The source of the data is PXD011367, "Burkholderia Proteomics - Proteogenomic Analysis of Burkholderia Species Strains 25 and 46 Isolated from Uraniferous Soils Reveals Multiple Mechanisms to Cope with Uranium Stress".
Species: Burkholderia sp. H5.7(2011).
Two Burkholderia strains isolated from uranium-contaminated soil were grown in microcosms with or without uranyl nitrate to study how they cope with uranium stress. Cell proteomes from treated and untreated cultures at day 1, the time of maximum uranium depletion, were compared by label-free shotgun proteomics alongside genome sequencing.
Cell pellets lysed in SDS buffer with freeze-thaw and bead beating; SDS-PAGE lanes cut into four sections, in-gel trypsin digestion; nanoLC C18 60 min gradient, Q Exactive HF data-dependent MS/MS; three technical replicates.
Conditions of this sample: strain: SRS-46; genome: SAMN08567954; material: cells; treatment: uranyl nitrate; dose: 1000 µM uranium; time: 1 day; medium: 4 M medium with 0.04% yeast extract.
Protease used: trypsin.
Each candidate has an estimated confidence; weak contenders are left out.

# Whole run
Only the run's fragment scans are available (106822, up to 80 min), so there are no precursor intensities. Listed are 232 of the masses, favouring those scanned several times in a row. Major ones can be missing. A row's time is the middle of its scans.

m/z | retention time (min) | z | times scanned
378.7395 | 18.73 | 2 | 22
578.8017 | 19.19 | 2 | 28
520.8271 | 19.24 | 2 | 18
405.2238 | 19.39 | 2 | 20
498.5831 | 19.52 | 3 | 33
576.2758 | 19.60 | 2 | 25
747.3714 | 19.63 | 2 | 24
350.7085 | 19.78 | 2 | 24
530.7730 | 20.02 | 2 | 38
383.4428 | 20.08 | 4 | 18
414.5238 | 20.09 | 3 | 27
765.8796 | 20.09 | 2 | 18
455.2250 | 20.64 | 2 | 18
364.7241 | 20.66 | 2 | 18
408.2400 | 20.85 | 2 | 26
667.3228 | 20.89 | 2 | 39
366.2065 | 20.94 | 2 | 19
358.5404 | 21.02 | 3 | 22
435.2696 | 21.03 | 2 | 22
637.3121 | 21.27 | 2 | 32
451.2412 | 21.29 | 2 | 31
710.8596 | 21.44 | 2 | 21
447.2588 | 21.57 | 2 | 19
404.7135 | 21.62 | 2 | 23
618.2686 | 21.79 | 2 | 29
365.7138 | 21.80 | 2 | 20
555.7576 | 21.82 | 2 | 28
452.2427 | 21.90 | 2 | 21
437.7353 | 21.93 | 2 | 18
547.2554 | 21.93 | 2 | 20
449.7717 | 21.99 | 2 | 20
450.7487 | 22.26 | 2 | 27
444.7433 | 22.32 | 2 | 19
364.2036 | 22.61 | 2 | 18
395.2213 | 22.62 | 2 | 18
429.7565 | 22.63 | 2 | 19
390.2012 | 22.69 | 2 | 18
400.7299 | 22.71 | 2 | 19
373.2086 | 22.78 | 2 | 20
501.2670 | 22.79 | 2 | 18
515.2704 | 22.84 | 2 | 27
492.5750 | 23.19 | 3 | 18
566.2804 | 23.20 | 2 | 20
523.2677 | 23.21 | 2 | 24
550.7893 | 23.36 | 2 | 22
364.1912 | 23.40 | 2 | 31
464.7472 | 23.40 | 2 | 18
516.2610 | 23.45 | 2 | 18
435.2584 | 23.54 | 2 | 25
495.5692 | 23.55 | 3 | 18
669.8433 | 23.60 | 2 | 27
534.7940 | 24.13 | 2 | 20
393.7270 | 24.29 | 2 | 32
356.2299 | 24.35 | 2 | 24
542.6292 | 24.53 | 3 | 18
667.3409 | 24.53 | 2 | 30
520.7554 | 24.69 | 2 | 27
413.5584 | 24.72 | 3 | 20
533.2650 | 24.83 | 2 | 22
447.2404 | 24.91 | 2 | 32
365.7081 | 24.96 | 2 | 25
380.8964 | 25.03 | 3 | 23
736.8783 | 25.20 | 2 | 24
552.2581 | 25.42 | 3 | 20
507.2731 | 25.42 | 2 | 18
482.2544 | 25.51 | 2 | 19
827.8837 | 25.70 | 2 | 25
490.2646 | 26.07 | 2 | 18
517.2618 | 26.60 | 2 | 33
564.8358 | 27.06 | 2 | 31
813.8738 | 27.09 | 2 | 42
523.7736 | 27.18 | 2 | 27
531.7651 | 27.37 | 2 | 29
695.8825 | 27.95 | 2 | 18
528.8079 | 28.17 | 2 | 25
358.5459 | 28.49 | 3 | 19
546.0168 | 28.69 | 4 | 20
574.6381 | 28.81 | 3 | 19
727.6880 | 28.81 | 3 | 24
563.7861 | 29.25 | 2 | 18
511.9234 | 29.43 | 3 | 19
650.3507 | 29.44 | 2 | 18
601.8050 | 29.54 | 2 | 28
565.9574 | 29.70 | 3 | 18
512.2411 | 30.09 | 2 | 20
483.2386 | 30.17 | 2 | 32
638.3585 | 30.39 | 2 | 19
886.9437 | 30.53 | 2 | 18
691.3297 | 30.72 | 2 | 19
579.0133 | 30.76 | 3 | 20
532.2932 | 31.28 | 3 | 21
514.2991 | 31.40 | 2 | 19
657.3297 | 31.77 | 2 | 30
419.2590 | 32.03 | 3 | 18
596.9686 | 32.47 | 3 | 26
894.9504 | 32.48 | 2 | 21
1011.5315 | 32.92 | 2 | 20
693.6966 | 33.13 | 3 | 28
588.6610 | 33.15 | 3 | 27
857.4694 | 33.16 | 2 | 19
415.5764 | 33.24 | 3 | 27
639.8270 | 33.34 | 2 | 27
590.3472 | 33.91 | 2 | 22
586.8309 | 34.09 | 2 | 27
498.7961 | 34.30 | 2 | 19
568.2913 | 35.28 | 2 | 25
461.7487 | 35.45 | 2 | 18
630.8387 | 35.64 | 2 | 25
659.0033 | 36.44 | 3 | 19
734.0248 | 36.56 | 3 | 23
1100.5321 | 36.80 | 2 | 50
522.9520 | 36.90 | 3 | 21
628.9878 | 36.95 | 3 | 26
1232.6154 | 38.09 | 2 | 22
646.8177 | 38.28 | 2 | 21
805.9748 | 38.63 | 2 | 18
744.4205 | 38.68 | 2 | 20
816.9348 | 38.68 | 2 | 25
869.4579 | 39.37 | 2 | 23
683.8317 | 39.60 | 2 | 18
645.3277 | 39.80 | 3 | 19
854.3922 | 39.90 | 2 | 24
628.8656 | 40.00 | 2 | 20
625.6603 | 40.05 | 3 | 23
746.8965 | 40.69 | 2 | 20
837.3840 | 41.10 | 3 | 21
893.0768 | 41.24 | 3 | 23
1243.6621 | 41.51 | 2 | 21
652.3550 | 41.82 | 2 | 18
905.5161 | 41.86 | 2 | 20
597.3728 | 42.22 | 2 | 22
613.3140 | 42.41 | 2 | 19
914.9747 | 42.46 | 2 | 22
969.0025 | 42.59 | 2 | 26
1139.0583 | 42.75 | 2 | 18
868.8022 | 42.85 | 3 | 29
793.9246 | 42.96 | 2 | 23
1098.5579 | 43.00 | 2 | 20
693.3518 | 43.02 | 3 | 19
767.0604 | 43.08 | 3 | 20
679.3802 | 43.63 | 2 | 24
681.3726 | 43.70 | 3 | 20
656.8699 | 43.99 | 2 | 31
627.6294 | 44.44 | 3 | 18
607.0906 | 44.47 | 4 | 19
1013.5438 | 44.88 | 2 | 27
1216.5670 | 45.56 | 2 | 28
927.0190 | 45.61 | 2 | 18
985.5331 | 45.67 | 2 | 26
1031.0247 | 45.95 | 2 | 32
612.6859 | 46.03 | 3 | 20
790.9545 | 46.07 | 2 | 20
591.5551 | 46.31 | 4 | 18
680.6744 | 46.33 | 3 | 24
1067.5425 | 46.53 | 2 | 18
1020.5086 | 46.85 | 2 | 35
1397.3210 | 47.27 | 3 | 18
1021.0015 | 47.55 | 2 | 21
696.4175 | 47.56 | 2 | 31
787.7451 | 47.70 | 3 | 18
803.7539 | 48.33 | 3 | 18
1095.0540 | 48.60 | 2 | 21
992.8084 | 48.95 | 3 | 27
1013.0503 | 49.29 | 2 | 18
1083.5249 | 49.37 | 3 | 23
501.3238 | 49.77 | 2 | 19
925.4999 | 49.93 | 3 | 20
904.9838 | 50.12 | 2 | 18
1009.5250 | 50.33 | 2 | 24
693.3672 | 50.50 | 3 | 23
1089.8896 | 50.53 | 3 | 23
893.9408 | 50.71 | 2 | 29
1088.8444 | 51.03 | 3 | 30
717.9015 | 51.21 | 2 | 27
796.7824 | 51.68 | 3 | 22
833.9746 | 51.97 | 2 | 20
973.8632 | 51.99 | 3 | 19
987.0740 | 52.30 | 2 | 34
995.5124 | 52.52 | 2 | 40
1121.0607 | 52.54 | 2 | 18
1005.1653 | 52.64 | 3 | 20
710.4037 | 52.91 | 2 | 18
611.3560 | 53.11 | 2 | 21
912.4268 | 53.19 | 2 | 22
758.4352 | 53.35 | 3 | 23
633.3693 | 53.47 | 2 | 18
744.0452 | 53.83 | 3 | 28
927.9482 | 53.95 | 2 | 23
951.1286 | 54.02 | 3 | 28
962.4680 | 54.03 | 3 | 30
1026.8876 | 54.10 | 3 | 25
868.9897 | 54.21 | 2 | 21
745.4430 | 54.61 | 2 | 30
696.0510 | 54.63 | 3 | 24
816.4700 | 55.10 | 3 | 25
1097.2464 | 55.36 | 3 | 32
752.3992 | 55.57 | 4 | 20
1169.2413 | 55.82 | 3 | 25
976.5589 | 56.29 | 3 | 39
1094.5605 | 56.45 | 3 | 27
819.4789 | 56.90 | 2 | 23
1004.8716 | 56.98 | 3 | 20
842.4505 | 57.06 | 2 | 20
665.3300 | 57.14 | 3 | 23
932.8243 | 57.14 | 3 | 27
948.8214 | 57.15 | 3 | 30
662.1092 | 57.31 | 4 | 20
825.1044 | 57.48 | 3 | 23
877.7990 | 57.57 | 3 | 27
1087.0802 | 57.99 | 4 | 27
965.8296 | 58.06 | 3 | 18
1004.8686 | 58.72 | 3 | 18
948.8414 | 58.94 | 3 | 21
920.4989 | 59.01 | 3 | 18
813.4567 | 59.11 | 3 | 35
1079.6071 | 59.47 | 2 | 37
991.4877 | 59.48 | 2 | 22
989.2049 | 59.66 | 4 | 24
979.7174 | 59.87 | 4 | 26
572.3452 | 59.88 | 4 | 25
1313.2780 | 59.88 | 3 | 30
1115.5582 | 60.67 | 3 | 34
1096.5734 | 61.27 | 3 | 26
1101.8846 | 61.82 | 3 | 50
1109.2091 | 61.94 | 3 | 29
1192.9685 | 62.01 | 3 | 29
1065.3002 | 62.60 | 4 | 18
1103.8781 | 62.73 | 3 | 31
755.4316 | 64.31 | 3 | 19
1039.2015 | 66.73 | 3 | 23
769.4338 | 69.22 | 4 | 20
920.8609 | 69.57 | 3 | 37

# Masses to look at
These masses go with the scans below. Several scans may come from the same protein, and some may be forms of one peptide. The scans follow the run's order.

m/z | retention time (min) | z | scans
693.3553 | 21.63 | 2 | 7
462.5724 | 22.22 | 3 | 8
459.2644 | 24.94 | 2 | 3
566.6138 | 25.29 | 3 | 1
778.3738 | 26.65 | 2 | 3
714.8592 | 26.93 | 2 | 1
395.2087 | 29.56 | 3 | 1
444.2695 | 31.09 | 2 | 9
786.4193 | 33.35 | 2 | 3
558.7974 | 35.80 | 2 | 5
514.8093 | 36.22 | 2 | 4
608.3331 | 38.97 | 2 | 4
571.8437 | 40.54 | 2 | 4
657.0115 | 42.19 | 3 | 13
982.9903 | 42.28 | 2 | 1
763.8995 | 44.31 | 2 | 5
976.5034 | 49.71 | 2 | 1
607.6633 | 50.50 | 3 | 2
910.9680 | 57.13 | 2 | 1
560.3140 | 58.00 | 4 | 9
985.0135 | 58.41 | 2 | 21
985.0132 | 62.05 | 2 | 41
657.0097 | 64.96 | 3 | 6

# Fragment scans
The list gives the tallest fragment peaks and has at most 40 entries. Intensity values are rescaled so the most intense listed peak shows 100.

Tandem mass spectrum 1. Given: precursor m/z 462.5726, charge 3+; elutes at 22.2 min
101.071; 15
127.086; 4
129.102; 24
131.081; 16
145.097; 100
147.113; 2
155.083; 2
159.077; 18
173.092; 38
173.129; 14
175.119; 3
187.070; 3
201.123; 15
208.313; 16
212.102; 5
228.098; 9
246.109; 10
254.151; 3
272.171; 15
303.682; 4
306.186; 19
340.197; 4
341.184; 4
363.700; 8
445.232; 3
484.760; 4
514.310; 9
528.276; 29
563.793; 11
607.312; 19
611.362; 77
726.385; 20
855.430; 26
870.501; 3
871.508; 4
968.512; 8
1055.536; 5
Identified fragments: y1 +R = 175.119, y2 +P = 272.171, y4 +NK = 514.310, y5 +P = 611.362, y5^2+ = 306.186, y6 +D = 726.385, y6^2+ = 363.700, y7 +E = 855.430, y8 +L = 968.512, y8^2+ = 484.760, y9 +S = 1055.536, y9^2+ = 528.276, y10^2+ +A = 563.793, y11^2+ +S = 607.312, b2 +TA = 173.092, b2-H2O = 155.083, a2 = 145.097, int AS-CO = 131.081, int AS = 159.077, int SL-CO = 173.129, int SL = 201.123, int PN = 212.102, int SAS-H2O = 228.098, int SAS = 246.109, int PNK = 340.197
Likeliest peptide: TASASLEDPNKPR (confidence 0.99)

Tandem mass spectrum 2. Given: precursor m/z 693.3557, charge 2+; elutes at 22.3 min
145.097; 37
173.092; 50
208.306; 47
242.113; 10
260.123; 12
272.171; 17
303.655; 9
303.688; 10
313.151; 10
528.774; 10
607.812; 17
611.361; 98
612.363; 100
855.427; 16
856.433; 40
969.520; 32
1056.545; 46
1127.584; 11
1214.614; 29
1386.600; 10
Same neutral mass as scan 1, in a different charge state and at about the same time. The peaks in common include scan 1's b2, y2, y5 and y7.
Identified fragments: y2 +PR = 272.171, y5 +PNK = 611.361, y7 +ED = 855.427, b2 +TA = 173.092, b3 +S = 260.123, b3-H2O = 242.113, b4-H2O = 313.151, a2 = 145.097
Likeliest peptide: TASASLEDPNKPR (confidence 0.90)

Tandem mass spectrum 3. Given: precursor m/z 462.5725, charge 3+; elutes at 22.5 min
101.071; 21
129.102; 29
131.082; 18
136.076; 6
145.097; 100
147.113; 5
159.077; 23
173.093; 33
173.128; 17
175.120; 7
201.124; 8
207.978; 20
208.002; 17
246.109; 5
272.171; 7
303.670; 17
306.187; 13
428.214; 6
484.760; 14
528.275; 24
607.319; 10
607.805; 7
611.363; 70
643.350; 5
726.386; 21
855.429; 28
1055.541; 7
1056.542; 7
Same precursor as scan 1 and at about the same time. The peaks in common include scan 1's y5, y5^2+, y6, y7, y8^2+, y9, y9^2+ and y11^2+.
Identified fragments: y1 +R = 175.120, y2 +P = 272.171, y5 +PNK = 611.363, y5^2+ = 306.187, y6 +D = 726.386, y7 +E = 855.429, y7^2+ = 428.214, y8^2+ +L = 484.760, y9 +S = 1055.541, y9^2+ = 528.275, y11^2+ +SA = 607.319, b2 +TA = 173.093, a2 = 145.097, int AS-CO = 131.082, int AS = 159.077, int SL-CO = 173.128, int SL = 201.124, int SAS = 246.109, y9 M+1 = 1056.542
Likeliest peptide: TASASLEDPNKPR (confidence 0.99)

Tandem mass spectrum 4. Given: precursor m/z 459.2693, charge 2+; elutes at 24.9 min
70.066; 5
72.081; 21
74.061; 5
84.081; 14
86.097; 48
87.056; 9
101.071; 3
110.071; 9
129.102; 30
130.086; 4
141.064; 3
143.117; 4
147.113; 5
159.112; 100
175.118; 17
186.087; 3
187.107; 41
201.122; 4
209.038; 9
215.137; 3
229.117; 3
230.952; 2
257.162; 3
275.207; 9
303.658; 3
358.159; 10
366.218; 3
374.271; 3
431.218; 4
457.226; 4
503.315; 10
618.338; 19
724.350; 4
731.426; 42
Identified fragments: y1 +K = 147.113, y2 +K = 275.207, y3 +V = 374.271, y4 +E = 503.315, y5 +D = 618.338, y6 +I = 731.426, y6^2+ = 366.218, b2 +SV = 187.107, y1-H2O = 129.102, y1-NH3 = 130.086, a2 = 159.112, int ID-CO = 201.122, int ID = 229.117, int IDE = 358.159, int VIDE = 457.226, imm(V) = 72.081, imm(K-NH3) = 84.081, imm(L/I) = 86.097
Likeliest peptide: SVIDEVKK (confidence 0.99)

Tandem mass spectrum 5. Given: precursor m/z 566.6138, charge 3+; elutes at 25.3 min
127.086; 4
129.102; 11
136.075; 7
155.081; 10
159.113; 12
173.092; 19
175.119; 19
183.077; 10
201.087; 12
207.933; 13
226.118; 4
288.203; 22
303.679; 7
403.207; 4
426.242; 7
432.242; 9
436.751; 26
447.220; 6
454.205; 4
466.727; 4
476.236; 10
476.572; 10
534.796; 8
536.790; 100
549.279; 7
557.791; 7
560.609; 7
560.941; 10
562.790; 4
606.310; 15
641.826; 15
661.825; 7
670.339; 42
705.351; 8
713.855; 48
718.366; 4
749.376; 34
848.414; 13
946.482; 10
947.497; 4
Identified fragments: y1 +R = 175.119, y2 +L = 288.203, y7^2+ = 436.751, y9^2+ +HD = 562.790, y10^2+ +S = 606.310, y11^2+ +A = 641.826, y12^2+ +G = 670.339, y13^2+ +S = 713.855, y13^3+ = 476.236, y14^2+ +A = 749.376, b2 +EA = 201.087, y12-NH3^2+ = 661.825, b2-H2O = 183.077, a2 = 173.092, precursor-H2O^3+ = 560.609, precursor-NH3^3+ = 560.941, y13^3+ M+1 = 476.572
Likeliest peptide: EAASGASHDERLGELR (confidence 0.99)

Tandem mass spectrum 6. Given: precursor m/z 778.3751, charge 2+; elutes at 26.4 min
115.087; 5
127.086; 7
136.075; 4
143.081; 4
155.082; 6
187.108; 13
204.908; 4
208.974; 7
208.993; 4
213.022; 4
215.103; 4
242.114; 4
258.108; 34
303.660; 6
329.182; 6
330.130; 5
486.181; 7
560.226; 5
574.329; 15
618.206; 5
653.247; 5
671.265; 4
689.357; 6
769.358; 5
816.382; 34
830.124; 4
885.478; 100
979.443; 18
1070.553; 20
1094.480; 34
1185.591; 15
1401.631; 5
Identified fragments: y5 = 574.329, y6 +D = 689.357, y8 +PV = 885.478, y10 +GQ = 1070.553, y11 +D = 1185.591, b2 +GP = 155.082, b3 +S = 242.114, b5 +ED = 486.181, b7 +GQ = 671.265, b7-H2O = 653.247, a2 = 127.086, precursor-H2O^2+ = 769.358, int VD-CO = 187.108, int VD = 215.103
Likeliest peptide: GPSEDGQPVDVQATR (confidence 0.99)

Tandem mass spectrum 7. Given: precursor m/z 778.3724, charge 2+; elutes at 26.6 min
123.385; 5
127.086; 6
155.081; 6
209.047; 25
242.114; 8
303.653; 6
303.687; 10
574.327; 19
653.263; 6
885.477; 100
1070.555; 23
Same precursor as scan 6 and at about the same time. Shared peaks include that scan's b2, b3, y5, y8 and y10.
Identified fragments: y5 = 574.327, y8 +PVD = 885.477, y10 +GQ = 1070.555, b2 +GP = 155.081, b3 +S = 242.114, a2 = 127.086
Likeliest peptide: GPSEDGQPVDVQATR (confidence 0.90)

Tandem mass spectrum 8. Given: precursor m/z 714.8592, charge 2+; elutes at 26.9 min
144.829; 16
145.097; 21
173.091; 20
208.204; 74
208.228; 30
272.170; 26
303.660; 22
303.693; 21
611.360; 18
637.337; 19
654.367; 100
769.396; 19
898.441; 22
Identified fragments: y2 +PR = 272.170, y5 +PNK[+43.0058] = 654.367, y6 +D = 769.396, y7 +E = 898.441, b2 +TA = 173.091, y5-NH3 = 637.337, a2 = 145.097
Likeliest peptide: TASASLEDPNK[+43.0058]PR (confidence 0.35)

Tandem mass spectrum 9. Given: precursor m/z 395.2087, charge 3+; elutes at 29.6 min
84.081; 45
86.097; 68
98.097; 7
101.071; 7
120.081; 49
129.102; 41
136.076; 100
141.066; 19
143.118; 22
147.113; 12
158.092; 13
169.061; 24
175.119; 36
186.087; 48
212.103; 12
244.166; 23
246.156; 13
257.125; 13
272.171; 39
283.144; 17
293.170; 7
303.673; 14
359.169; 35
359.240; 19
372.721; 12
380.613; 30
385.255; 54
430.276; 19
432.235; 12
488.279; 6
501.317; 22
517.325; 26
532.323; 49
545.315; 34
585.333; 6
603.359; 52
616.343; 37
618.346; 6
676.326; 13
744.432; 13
Identified fragments: y1 +R = 175.119, y2 +A = 246.156, y3 +L = 359.240, y4 +A = 430.276, y5 +A = 501.317, y6 +D = 616.343, y7 +K = 744.432, y7^2+ = 372.721, y1-NH3 = 158.092, a2 = 283.144, imm(K-NH3) = 84.081, imm(L/I) = 86.097, imm(F) = 120.081, imm(Y) = 136.076
Likeliest peptide: YFEKDAALAR (confidence 0.99)

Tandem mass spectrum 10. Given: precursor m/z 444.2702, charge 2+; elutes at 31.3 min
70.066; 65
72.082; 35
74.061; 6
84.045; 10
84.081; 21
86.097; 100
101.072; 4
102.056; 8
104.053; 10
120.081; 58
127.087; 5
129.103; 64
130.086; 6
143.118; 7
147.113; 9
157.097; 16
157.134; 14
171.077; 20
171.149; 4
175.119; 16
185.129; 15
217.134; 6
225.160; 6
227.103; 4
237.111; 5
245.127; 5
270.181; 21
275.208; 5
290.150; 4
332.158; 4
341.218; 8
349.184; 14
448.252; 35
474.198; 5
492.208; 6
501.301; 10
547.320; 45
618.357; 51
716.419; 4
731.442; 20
Identified fragments: y1 +R = 175.119, y3 +SS = 349.184, y4 +V = 448.252, y5 +V = 547.320, y6 +A = 618.357, y7 +L = 731.442, b2 +GV = 157.097, b3 +L = 270.181, b4 +A = 341.218, y2-NH3 = 245.127, y3-NH3 = 332.158, a2 = 129.103, int LA-CO = 157.134, int LA = 185.129, imm(V) = 72.082, imm(L/I) = 86.097
Likeliest peptide: GVLAVVSSR (confidence 0.99)

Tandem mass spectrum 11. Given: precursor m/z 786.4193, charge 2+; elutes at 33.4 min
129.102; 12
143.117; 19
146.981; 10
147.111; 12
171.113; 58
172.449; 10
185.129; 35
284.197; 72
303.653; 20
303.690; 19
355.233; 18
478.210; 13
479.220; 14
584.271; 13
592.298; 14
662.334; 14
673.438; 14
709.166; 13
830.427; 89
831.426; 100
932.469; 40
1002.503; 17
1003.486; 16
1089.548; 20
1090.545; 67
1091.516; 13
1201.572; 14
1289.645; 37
Identified fragments: y1 +K = 147.111, y4 +DDT = 478.210, y6 +AI = 662.334, y8 +PA = 830.427, y10 +AT = 1002.503, y11 +S = 1089.548, b2 +VA = 171.113, b3 +L = 284.197, b4 +A = 355.233, y1-H2O = 129.102, a2 = 143.117, int AL = 185.129
Likeliest peptide: VALAQSATPAAIDDTK (confidence 0.99)

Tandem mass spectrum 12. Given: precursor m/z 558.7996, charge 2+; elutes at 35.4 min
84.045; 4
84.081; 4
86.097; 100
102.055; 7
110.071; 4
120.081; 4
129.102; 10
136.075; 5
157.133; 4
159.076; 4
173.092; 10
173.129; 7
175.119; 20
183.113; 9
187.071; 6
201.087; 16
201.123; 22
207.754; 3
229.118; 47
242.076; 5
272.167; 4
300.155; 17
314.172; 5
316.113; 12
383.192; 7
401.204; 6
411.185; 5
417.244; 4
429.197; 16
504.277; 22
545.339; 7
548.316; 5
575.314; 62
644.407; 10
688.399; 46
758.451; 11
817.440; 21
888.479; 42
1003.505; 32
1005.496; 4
Identified fragments: y1 +R = 175.119, y3 +LE = 417.244, y4 +S = 504.277, y5 +A = 575.314, y6 +I = 688.399, y7 +E = 817.440, y8 +A = 888.479, y9 +D = 1003.505, b2 +ID = 229.118, b3 +A = 300.155, b4 +E = 429.197, b4-H2O = 411.185, a2 = 201.123, a4 = 401.204, int AS = 159.076, int AE-CO = 173.092, int DA = 187.071, int AE = 201.087, int AEI = 314.172, int DAE = 316.113, imm(E-H2O) = 84.045, imm(L/I) = 86.097, imm(E) = 102.055
Likeliest peptide: IDAEIASLER (confidence 0.99)

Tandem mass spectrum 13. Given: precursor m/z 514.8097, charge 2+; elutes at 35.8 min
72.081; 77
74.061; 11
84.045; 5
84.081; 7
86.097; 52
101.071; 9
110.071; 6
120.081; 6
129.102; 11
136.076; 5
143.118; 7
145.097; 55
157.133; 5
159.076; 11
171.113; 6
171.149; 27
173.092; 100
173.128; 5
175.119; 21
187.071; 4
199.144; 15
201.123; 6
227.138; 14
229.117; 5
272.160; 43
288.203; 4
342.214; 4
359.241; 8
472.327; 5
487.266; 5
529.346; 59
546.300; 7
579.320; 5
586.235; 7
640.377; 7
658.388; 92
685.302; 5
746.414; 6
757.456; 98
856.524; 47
Identified fragments: y1 +R = 175.119, y2 +L = 288.203, y3 +A = 359.241, y4 +L = 472.327, y5 +G = 529.346, y6 +E = 658.388, y7 +V = 757.456, y8 +V = 856.524, b2 +TA = 173.092, b3 +V = 272.160, y3-NH3 = 342.214, y6-H2O = 640.377, a1 = 74.061, a2 = 145.097, int AV-CO = 143.118, int EG-CO = 159.076, int AV = 171.113, int VV-CO = 171.149, int EG = 187.071, int VV = 199.144, int VE-CO = 201.123, int VE = 229.117, imm(V) = 72.081, imm(E-H2O) = 84.045, imm(L/I) = 86.097
Likeliest peptide: TAVVEGLALR (confidence 0.99)

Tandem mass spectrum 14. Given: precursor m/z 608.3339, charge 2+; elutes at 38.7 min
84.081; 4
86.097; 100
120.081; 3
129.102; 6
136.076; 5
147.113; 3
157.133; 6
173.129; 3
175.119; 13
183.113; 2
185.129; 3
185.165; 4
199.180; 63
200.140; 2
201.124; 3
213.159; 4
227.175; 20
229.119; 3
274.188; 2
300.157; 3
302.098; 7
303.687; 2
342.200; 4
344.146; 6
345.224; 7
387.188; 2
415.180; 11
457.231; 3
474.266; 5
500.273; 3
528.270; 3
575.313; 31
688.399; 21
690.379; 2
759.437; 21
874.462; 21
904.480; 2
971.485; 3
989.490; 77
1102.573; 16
Identified fragments: y1 +R = 175.119, y2 +V = 274.188, y3 +A = 345.224, y4 +E = 474.266, y5 +T = 575.313, y6 +I = 688.399, y7 +A = 759.437, y8 +D = 874.462, y9 +D = 989.490, y10 +L = 1102.573, b2 +IL = 227.175, b3 +D = 342.200, b4 +D = 457.231, b5 +A = 528.270, y9-H2O = 971.485, a2 = 199.180, a5 = 500.273, int AI-CO = 157.133, int AI = 185.129, int LD-CO = 201.124, int LD = 229.119, int DAI = 300.157, int DDA = 302.098, int LDD = 344.146, int LDDA = 415.180, imm(L/I) = 86.097
Likeliest peptide: ILDDAITEAVR (confidence 0.99)

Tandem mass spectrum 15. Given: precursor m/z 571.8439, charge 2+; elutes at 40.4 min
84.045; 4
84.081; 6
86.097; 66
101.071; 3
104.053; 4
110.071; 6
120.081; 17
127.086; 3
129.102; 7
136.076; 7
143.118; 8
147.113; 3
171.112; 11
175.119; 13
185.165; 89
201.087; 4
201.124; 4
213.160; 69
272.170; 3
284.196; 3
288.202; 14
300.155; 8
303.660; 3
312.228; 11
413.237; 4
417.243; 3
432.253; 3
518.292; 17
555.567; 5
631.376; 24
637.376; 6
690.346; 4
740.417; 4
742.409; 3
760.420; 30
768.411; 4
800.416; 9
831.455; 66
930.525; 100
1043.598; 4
Identified fragments: y1 +R = 175.119, y2 +L = 288.202, y3 +E = 417.243, y4 +T = 518.292, y5 +I = 631.376, y6 +E = 760.420, y7 +A = 831.455, y8 +V = 930.525, b2 +VI = 213.160, b3 +V = 312.228, y6-H2O = 742.409, a2 = 185.165, int VA-CO = 143.118, int VA = 171.112, int AE = 201.087, int IVA = 284.196, int VAE = 300.155, int IVAE = 413.237, imm(E-H2O) = 84.045, imm(L/I) = 86.097
Likeliest peptide: VIVAEITELR (confidence 0.99)

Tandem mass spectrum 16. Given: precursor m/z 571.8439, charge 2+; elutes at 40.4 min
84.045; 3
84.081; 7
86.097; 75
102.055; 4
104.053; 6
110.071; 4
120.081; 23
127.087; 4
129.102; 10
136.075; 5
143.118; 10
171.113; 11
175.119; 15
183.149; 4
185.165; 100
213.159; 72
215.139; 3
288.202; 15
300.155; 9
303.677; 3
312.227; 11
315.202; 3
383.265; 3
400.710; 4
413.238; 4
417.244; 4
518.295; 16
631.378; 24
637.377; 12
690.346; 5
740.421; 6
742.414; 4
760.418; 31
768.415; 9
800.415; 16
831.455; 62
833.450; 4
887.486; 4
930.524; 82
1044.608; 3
The same precursor as scan 15 and at about the same time. Shared peaks include that scan's y1, y2, y3, y4, y5, y6, y7 and y8.
Identified fragments: y1 +R = 175.119, y2 +L = 288.202, y3 +E = 417.244, y4 +T = 518.295, y5 +I = 631.378, y6 +E = 760.418, y7 +A = 831.455, y8 +V = 930.524, b2 +VI = 213.159, b3 +V = 312.227, b4 +A = 383.265, y6-H2O = 742.414, a2 = 185.165, int VA-CO = 143.118, int VA = 171.113, int IT = 215.139, int VAE = 300.155, int IVAE = 413.238, imm(E-H2O) = 84.045, imm(L/I) = 86.097, imm(E) = 102.055
Likeliest peptide: VIVAEITELR (confidence 0.99)

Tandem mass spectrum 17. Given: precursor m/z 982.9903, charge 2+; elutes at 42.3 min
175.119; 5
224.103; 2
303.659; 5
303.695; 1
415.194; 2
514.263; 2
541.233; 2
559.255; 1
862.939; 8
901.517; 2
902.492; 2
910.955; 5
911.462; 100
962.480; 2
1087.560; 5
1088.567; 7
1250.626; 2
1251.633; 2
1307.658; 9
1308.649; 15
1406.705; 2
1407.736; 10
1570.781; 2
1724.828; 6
Identified fragments: y1 +R = 175.119, y9 = 901.517, y11 +GE = 1087.560, y12 +Y = 1250.626, y13 +G = 1307.658, y14 +V = 1406.705, y18^2+ = 910.955, b6 = 559.255, b3-H2O = 224.103, b6-H2O = 541.233, y12 M+1 = 1251.633
Likeliest peptide: GSPPGYVGYGEGGVLTEAVR (confidence 0.90)

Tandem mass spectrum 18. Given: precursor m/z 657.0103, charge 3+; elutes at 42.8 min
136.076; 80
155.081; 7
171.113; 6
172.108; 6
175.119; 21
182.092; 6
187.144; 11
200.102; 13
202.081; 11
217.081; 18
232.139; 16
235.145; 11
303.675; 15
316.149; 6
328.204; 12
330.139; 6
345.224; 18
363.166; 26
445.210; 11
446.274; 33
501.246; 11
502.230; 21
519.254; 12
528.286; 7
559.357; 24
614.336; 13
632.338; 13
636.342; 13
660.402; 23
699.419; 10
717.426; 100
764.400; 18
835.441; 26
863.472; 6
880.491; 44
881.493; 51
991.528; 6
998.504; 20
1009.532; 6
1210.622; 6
Identified fragments: y1 +R = 175.119, y2 +G = 232.139, y3 +L = 345.224, y4 +T = 446.274, y5 +L = 559.357, y6 +T = 660.402, y7 +G = 717.426, b2 +QA = 200.102, b3 +Y = 363.166, b5 +VG = 519.254, b6 +L = 632.338, y3-NH3 = 328.204, y7-H2O = 699.419, b2-H2O = 182.092, b4-NH3 = 445.210, b5-H2O = 501.246, b5-NH3 = 502.230, b6-H2O = 614.336, a2 = 172.108, int GL = 171.113, int LDS = 316.149, imm(Y) = 136.076
Likeliest peptide: QAYVGLDSDRFGTLTLGR (confidence 0.99)

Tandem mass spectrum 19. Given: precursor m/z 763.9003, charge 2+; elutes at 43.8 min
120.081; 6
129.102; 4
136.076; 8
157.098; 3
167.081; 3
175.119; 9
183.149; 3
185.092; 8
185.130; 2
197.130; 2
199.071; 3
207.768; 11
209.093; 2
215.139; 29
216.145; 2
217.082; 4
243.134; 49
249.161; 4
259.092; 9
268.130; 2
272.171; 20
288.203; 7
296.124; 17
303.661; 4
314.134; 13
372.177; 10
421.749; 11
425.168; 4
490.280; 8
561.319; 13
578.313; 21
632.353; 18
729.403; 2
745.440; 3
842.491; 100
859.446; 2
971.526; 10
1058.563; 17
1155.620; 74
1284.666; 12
Identified fragments: y1 +R = 175.119, y2 +L = 288.203, y4 +AM = 490.280, y5 +A = 561.319, y6 +A = 632.353, y7 +L = 745.440, y8 +P = 842.491, y8^2+ = 421.749, y9 +E = 971.526, y10 +S = 1058.563, y11 +P = 1155.620, y11^2+ = 578.313, y12 +E = 1284.666, b2 +IE = 243.134, b3 +E = 372.177, a2 = 215.139, int PS-CO = 157.098, int PS-H2O = 167.081, int PS = 185.092, int LA = 185.130, int SE-H2O = 199.071, int SE = 217.082, int EE = 259.092, int EPS-H2O = 296.124, int EPS = 314.134
Likeliest peptide: IEEPSEPLAAAMLR (confidence 0.99)

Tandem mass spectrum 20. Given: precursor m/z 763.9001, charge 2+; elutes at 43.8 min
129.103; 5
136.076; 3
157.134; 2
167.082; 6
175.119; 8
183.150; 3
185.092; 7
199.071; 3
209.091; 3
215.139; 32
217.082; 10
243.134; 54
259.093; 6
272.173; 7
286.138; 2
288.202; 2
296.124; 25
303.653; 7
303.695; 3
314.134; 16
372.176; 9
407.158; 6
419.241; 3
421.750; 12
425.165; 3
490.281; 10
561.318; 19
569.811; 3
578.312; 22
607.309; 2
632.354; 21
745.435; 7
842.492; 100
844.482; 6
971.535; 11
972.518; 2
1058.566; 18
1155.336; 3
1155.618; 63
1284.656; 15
Same precursor as scan 19 and at about the same time. Recurring here: scan 19's y7, y8, y8^2+, y9, y10, y11, y11^2+ and y12.
Identified fragments: y1 +R = 175.119, y2 +L = 288.202, y3 +M = 419.241, y4 +A = 490.281, y5 +A = 561.318, y6 +A = 632.354, y7 +L = 745.435, y8 +P = 842.492, y8^2+ = 421.750, y9 +E = 971.535, y10 +S = 1058.566, y11 +P = 1155.618, y11^2+ = 578.312, y12 +E = 1284.656, b2 +IE = 243.134, b3 +E = 372.176, a2 = 215.139, int PS-H2O = 167.082, int PS = 185.092, int SE-H2O = 199.071, int SE = 217.082, int EE = 259.093, int EPS-H2O = 296.124, int EPS = 314.134
Likeliest peptide: IEEPSEPLAAAMLR (confidence 0.99)

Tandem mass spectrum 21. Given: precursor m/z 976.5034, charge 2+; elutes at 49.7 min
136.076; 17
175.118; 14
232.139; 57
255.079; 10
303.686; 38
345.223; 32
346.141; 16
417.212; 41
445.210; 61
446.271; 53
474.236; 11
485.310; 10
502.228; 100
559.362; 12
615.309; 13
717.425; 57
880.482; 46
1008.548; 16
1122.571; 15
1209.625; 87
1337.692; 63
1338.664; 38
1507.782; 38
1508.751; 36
Compared with scan 18, the neutral mass is about 17.02 Da lighter. The peaks in common include that scan's y1, y2, y3, y4, y5 and y7. Shifted by that mass: scan 18's b3 to 346.141, b5 to 502.228, b6 to 615.309.
Identified fragments: y1 +R = 175.118, y2 +G = 232.139, y3 +L = 345.223, y4 +T = 446.271, y5 +L = 559.362, y7 +GT = 717.425, y12 = 1337.692, y14 +GL = 1507.782, b3 +[-17.0265]-QAY = 346.141, b4 +V = 445.210, b5 +G = 502.228, b6 +L = 615.309, a4 = 417.212, a5 = 474.236, imm(Y) = 136.076
Likeliest peptide: [-17.0265]-QAYVGLDSDRFGTLTLGR (confidence 0.99)

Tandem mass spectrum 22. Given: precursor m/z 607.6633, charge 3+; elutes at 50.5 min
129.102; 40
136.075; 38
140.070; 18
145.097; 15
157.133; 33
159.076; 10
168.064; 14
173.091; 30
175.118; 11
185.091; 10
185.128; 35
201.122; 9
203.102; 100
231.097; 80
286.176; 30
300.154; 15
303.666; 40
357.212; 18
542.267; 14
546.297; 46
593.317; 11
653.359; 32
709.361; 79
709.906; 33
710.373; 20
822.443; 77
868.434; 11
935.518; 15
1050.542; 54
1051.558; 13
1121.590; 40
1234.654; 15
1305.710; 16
Identified fragments: y5 = 546.297, y6 +Y = 709.361, y7 +L = 822.443, y8 +I = 935.518, y10 +AD = 1121.590, y12 +AL = 1305.710, y12^2+ = 653.359, y13^2+ +L = 709.906, b2 +TE = 231.097, y1-H2O = 129.102, b9-H2O = 868.434, a2 = 203.102, int TA-CO = 145.097, int AL-CO = 157.133, int TA = 173.091, int AL = 185.128, int TAL = 286.176, int LAD = 300.154, int TALA = 357.212, imm(Y) = 136.075
Likeliest peptide: TETALALADILYGGERK (confidence 0.99)

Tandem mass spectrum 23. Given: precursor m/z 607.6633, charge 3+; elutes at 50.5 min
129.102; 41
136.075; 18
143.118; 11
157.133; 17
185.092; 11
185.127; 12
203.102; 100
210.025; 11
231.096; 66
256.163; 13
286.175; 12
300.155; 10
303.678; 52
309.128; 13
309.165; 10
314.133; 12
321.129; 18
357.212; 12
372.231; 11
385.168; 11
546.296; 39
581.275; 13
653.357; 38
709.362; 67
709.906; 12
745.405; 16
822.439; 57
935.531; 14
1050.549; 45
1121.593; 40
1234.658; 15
Same precursor as scan 22 and at about the same time. The peaks in common include that scan's b2, y5, y6, y7, y8, y10, y12^2+ and y13^2+.
Identified fragments: y5 = 546.296, y6 +Y = 709.362, y7 +L = 822.439, y8 +I = 935.531, y9 +D = 1050.549, y10 +A = 1121.593, y11 +L = 1234.658, y12^2+ +A = 653.357, y13^2+ +L = 709.906, y14^2+ +A = 745.405, b2 +TE = 231.096, y1-H2O = 129.102, b3-H2O = 314.133, b4-H2O = 385.168, a2 = 203.102, int AL-CO = 157.133, int AL = 185.127, int ALA = 256.163, int TAL = 286.175, int LAD = 300.155, int TALA = 357.212, imm(Y) = 136.075
Likeliest peptide: TETALALADILYGGERK (confidence 0.99)

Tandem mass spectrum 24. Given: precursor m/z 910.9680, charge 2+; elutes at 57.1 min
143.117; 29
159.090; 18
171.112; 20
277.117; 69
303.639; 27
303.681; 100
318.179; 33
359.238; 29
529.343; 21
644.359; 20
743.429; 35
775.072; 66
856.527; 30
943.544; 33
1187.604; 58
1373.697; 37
Identified fragments: y3 +LAR = 359.238, y5 +AV = 529.343, y7 +VD = 743.429, y8 +L = 856.527, y9 +S = 943.544, y12 +WDE = 1373.697, b2 +AV = 171.112, b3 +F = 318.179, a2 = 143.117, int FE = 277.117, imm(W) = 159.090
Likeliest peptide: AVFEWDESLVDAVLAR as its M+1 isotope (confidence 0.99)

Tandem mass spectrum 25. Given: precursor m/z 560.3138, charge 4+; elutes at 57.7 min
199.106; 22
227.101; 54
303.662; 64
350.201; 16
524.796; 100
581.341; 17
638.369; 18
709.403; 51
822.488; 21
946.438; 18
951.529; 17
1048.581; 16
Identified fragments: y5 = 581.341, y6 +G = 638.369, y7 +A = 709.403, y8 +I = 822.488, y9 +E = 951.529, y10 +P = 1048.581, y10^2+ = 524.796, y10^3+ = 350.201, int PE-CO = 199.106, int PE = 227.101
Likeliest peptide: NVDHILNGTLLPEIAGHVLGR (confidence 0.90)

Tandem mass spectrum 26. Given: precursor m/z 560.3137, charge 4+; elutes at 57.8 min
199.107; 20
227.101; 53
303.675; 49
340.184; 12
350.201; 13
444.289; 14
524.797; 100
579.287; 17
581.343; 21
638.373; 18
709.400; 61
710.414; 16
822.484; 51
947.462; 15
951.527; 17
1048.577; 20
The same precursor as scan 25 and at about the same time. Recurring here: that scan's y5, y6, y7, y8, y9, y10, y10^2+ and y10^3+.
Identified fragments: y4 = 444.289, y5 +H = 581.343, y6 +G = 638.373, y7 +A = 709.400, y8 +I = 822.484, y9 +E = 951.527, y10 +P = 1048.577, y10^2+ = 524.797, y10^3+ = 350.201, b5 = 579.287, b9-NH3 = 947.462, int PE-CO = 199.107, int PE = 227.101, int LPE = 340.184
Likeliest peptide: NVDHILNGTLLPEIAGHVLGR (confidence 0.90)

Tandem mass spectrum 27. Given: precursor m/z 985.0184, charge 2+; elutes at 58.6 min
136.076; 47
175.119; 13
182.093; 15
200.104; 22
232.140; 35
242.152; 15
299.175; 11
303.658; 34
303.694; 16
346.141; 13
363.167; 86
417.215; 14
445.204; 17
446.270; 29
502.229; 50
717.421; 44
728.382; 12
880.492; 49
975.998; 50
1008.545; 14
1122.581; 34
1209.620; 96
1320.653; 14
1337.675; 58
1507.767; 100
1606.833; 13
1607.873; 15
Same neutral mass as scan 18, at another charge, but 16 min later. The peaks in common include that scan's b2, b3, y1, y2, y4 and y7.
Identified fragments: y1 +R = 175.119, y2 +G = 232.140, y4 +TL = 446.270, y7 +GTL = 717.421, y12 = 1337.675, y14 +GL = 1507.767, y15 +V = 1606.833, b2 +QA = 200.104, b3 +Y = 363.167, y12-NH3 = 1320.653, b2-H2O = 182.093, b3-NH3 = 346.141, b4-NH3 = 445.204, b5-NH3 = 502.229, precursor-H2O^2+ = 975.998, imm(Y) = 136.076
Likeliest peptide: QAYVGLDSDRFGTLTLGR (confidence 0.90)

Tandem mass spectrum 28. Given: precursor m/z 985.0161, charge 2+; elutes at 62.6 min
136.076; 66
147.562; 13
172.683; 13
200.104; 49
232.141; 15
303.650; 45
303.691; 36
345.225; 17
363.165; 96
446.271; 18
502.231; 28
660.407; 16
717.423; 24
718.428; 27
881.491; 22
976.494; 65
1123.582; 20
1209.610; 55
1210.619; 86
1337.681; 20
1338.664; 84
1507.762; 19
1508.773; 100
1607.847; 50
Same precursor as scan 27, but 4 min later. Shared peaks include that scan's b2, b3, y2, y4, y7 and y12.
Identified fragments: y2 +GR = 232.141, y3 +L = 345.225, y4 +T = 446.271, y6 +TL = 660.407, y7 +G = 717.423, y12 = 1337.681, b2 +QA = 200.104, b3 +Y = 363.165, b5-NH3 = 502.231, precursor-NH3^2+ = 976.494, imm(Y) = 136.076
Likeliest peptide: QAYVGLDSDRFGTLTLGR (confidence 0.99)

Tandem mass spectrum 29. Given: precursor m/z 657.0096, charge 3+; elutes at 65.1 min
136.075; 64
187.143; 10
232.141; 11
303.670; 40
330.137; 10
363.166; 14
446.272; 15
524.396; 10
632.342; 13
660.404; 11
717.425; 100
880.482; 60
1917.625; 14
Same precursor as scan 18, but 22 min later. The peaks in common include that scan's b3, b6, y2, y4, y6 and y7.
Identified fragments: y2 +GR = 232.141, y4 +TL = 446.272, y6 +TL = 660.404, y7 +G = 717.425, b3 +QAY = 363.166, b6 +VGL = 632.342, imm(Y) = 136.075
Likeliest peptide: QAYVGLDSDRFGTLTLGR (confidence 0.90)

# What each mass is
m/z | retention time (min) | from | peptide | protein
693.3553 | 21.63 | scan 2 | TASASLEDPNKPR | ClpV1 family T6SS ATPase (A0A117XAV3)
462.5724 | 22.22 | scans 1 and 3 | TASASLEDPNKPR | ClpV1 family T6SS ATPase (A0A117XAV3)
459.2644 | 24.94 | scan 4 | SVIDEVKK | ClpV1 family T6SS ATPase (A0A117XAV3)
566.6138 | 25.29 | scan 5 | EAASGASHDERLGELR | a variant or close relative of ClpV1 family T6SS ATPase (A0A117XAV3)
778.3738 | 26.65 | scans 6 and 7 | GPSEDGQPVDVQATR | a variant or close relative of ClpV1 family T6SS ATPase (A0A117XAV3)
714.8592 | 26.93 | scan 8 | TASASLEDPNK[+43.0058]PR (only a guess) | ClpV1 family T6SS ATPase (A0A117XAV3), if the peptide is right
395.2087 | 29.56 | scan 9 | YFEKDAALAR | ClpV1 family T6SS ATPase (A0A117XAV3)
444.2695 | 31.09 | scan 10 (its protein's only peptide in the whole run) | GVLAVVSSR | Short chain dehydrogenase (A0A2S8J5J2) (rests on one peptide)
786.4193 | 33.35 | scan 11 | VALAQSATPAAIDDTK | ClpV1 family T6SS ATPase (A0A117XAV3)
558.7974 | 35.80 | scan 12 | IDAEIASLER | ClpV1 family T6SS ATPase (A0A117XAV3)
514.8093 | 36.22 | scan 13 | TAVVEGLALR | ClpV1 family T6SS ATPase (A0A117XAV3)
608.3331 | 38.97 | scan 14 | ILDDAITEAVR | ClpV1 family T6SS ATPase (A0A117XAV3)
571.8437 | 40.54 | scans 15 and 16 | VIVAEITELR | a variant or close relative of ClpV1 family T6SS ATPase (A0A117XAV3)
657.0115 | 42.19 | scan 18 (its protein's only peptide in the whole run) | QAYVGLDSDRFGTLTLGR | Porin (A0AAE8NFB8) (rests on one peptide)
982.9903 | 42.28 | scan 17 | GSPPGYVGYGEGGVLTEAVR | ClpV1 family T6SS ATPase (A0A117XAV3)
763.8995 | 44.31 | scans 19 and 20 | IEEPSEPLAAAMLR | ClpV1 family T6SS ATPase (A0A117XAV3)
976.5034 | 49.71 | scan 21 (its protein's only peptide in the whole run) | [-17.0265]-QAYVGLDSDRFGTLTLGR | Porin (A0AAE8NFB8) (rests on one peptide)
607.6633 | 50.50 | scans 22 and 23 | TETALALADILYGGERK | ClpV1 family T6SS ATPase (A0A117XAV3)
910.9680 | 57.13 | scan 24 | AVFEWDESLVDAVLAR as its M+1 isotope | ClpV1 family T6SS ATPase (A0A117XAV3)
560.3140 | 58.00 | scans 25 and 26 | NVDHILNGTLLPEIAGHVLGR | ClpV1 family T6SS ATPase (A0A117XAV3)
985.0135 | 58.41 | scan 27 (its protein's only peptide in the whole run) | QAYVGLDSDRFGTLTLGR | Porin (A0AAE8NFB8) (rests on one peptide)
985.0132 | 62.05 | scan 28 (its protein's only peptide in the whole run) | QAYVGLDSDRFGTLTLGR | Porin (A0AAE8NFB8) (rests on one peptide)
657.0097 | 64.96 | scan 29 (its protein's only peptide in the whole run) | QAYVGLDSDRFGTLTLGR | Porin (A0AAE8NFB8) (rests on one peptide)

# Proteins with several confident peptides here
- Scans 1, 2, 3, 4, 5, 6, 7, 9, 11, 12, 13, 14, 15, 16, 17, 19, 20, 22, 23, 24, 25 and 26: 15 peptides of ClpV1 family T6SS ATPase (WI38_28080, A0A117XAV3, Burkholderia ubonensis) or of its close relatives. Scan 8 may belong here too.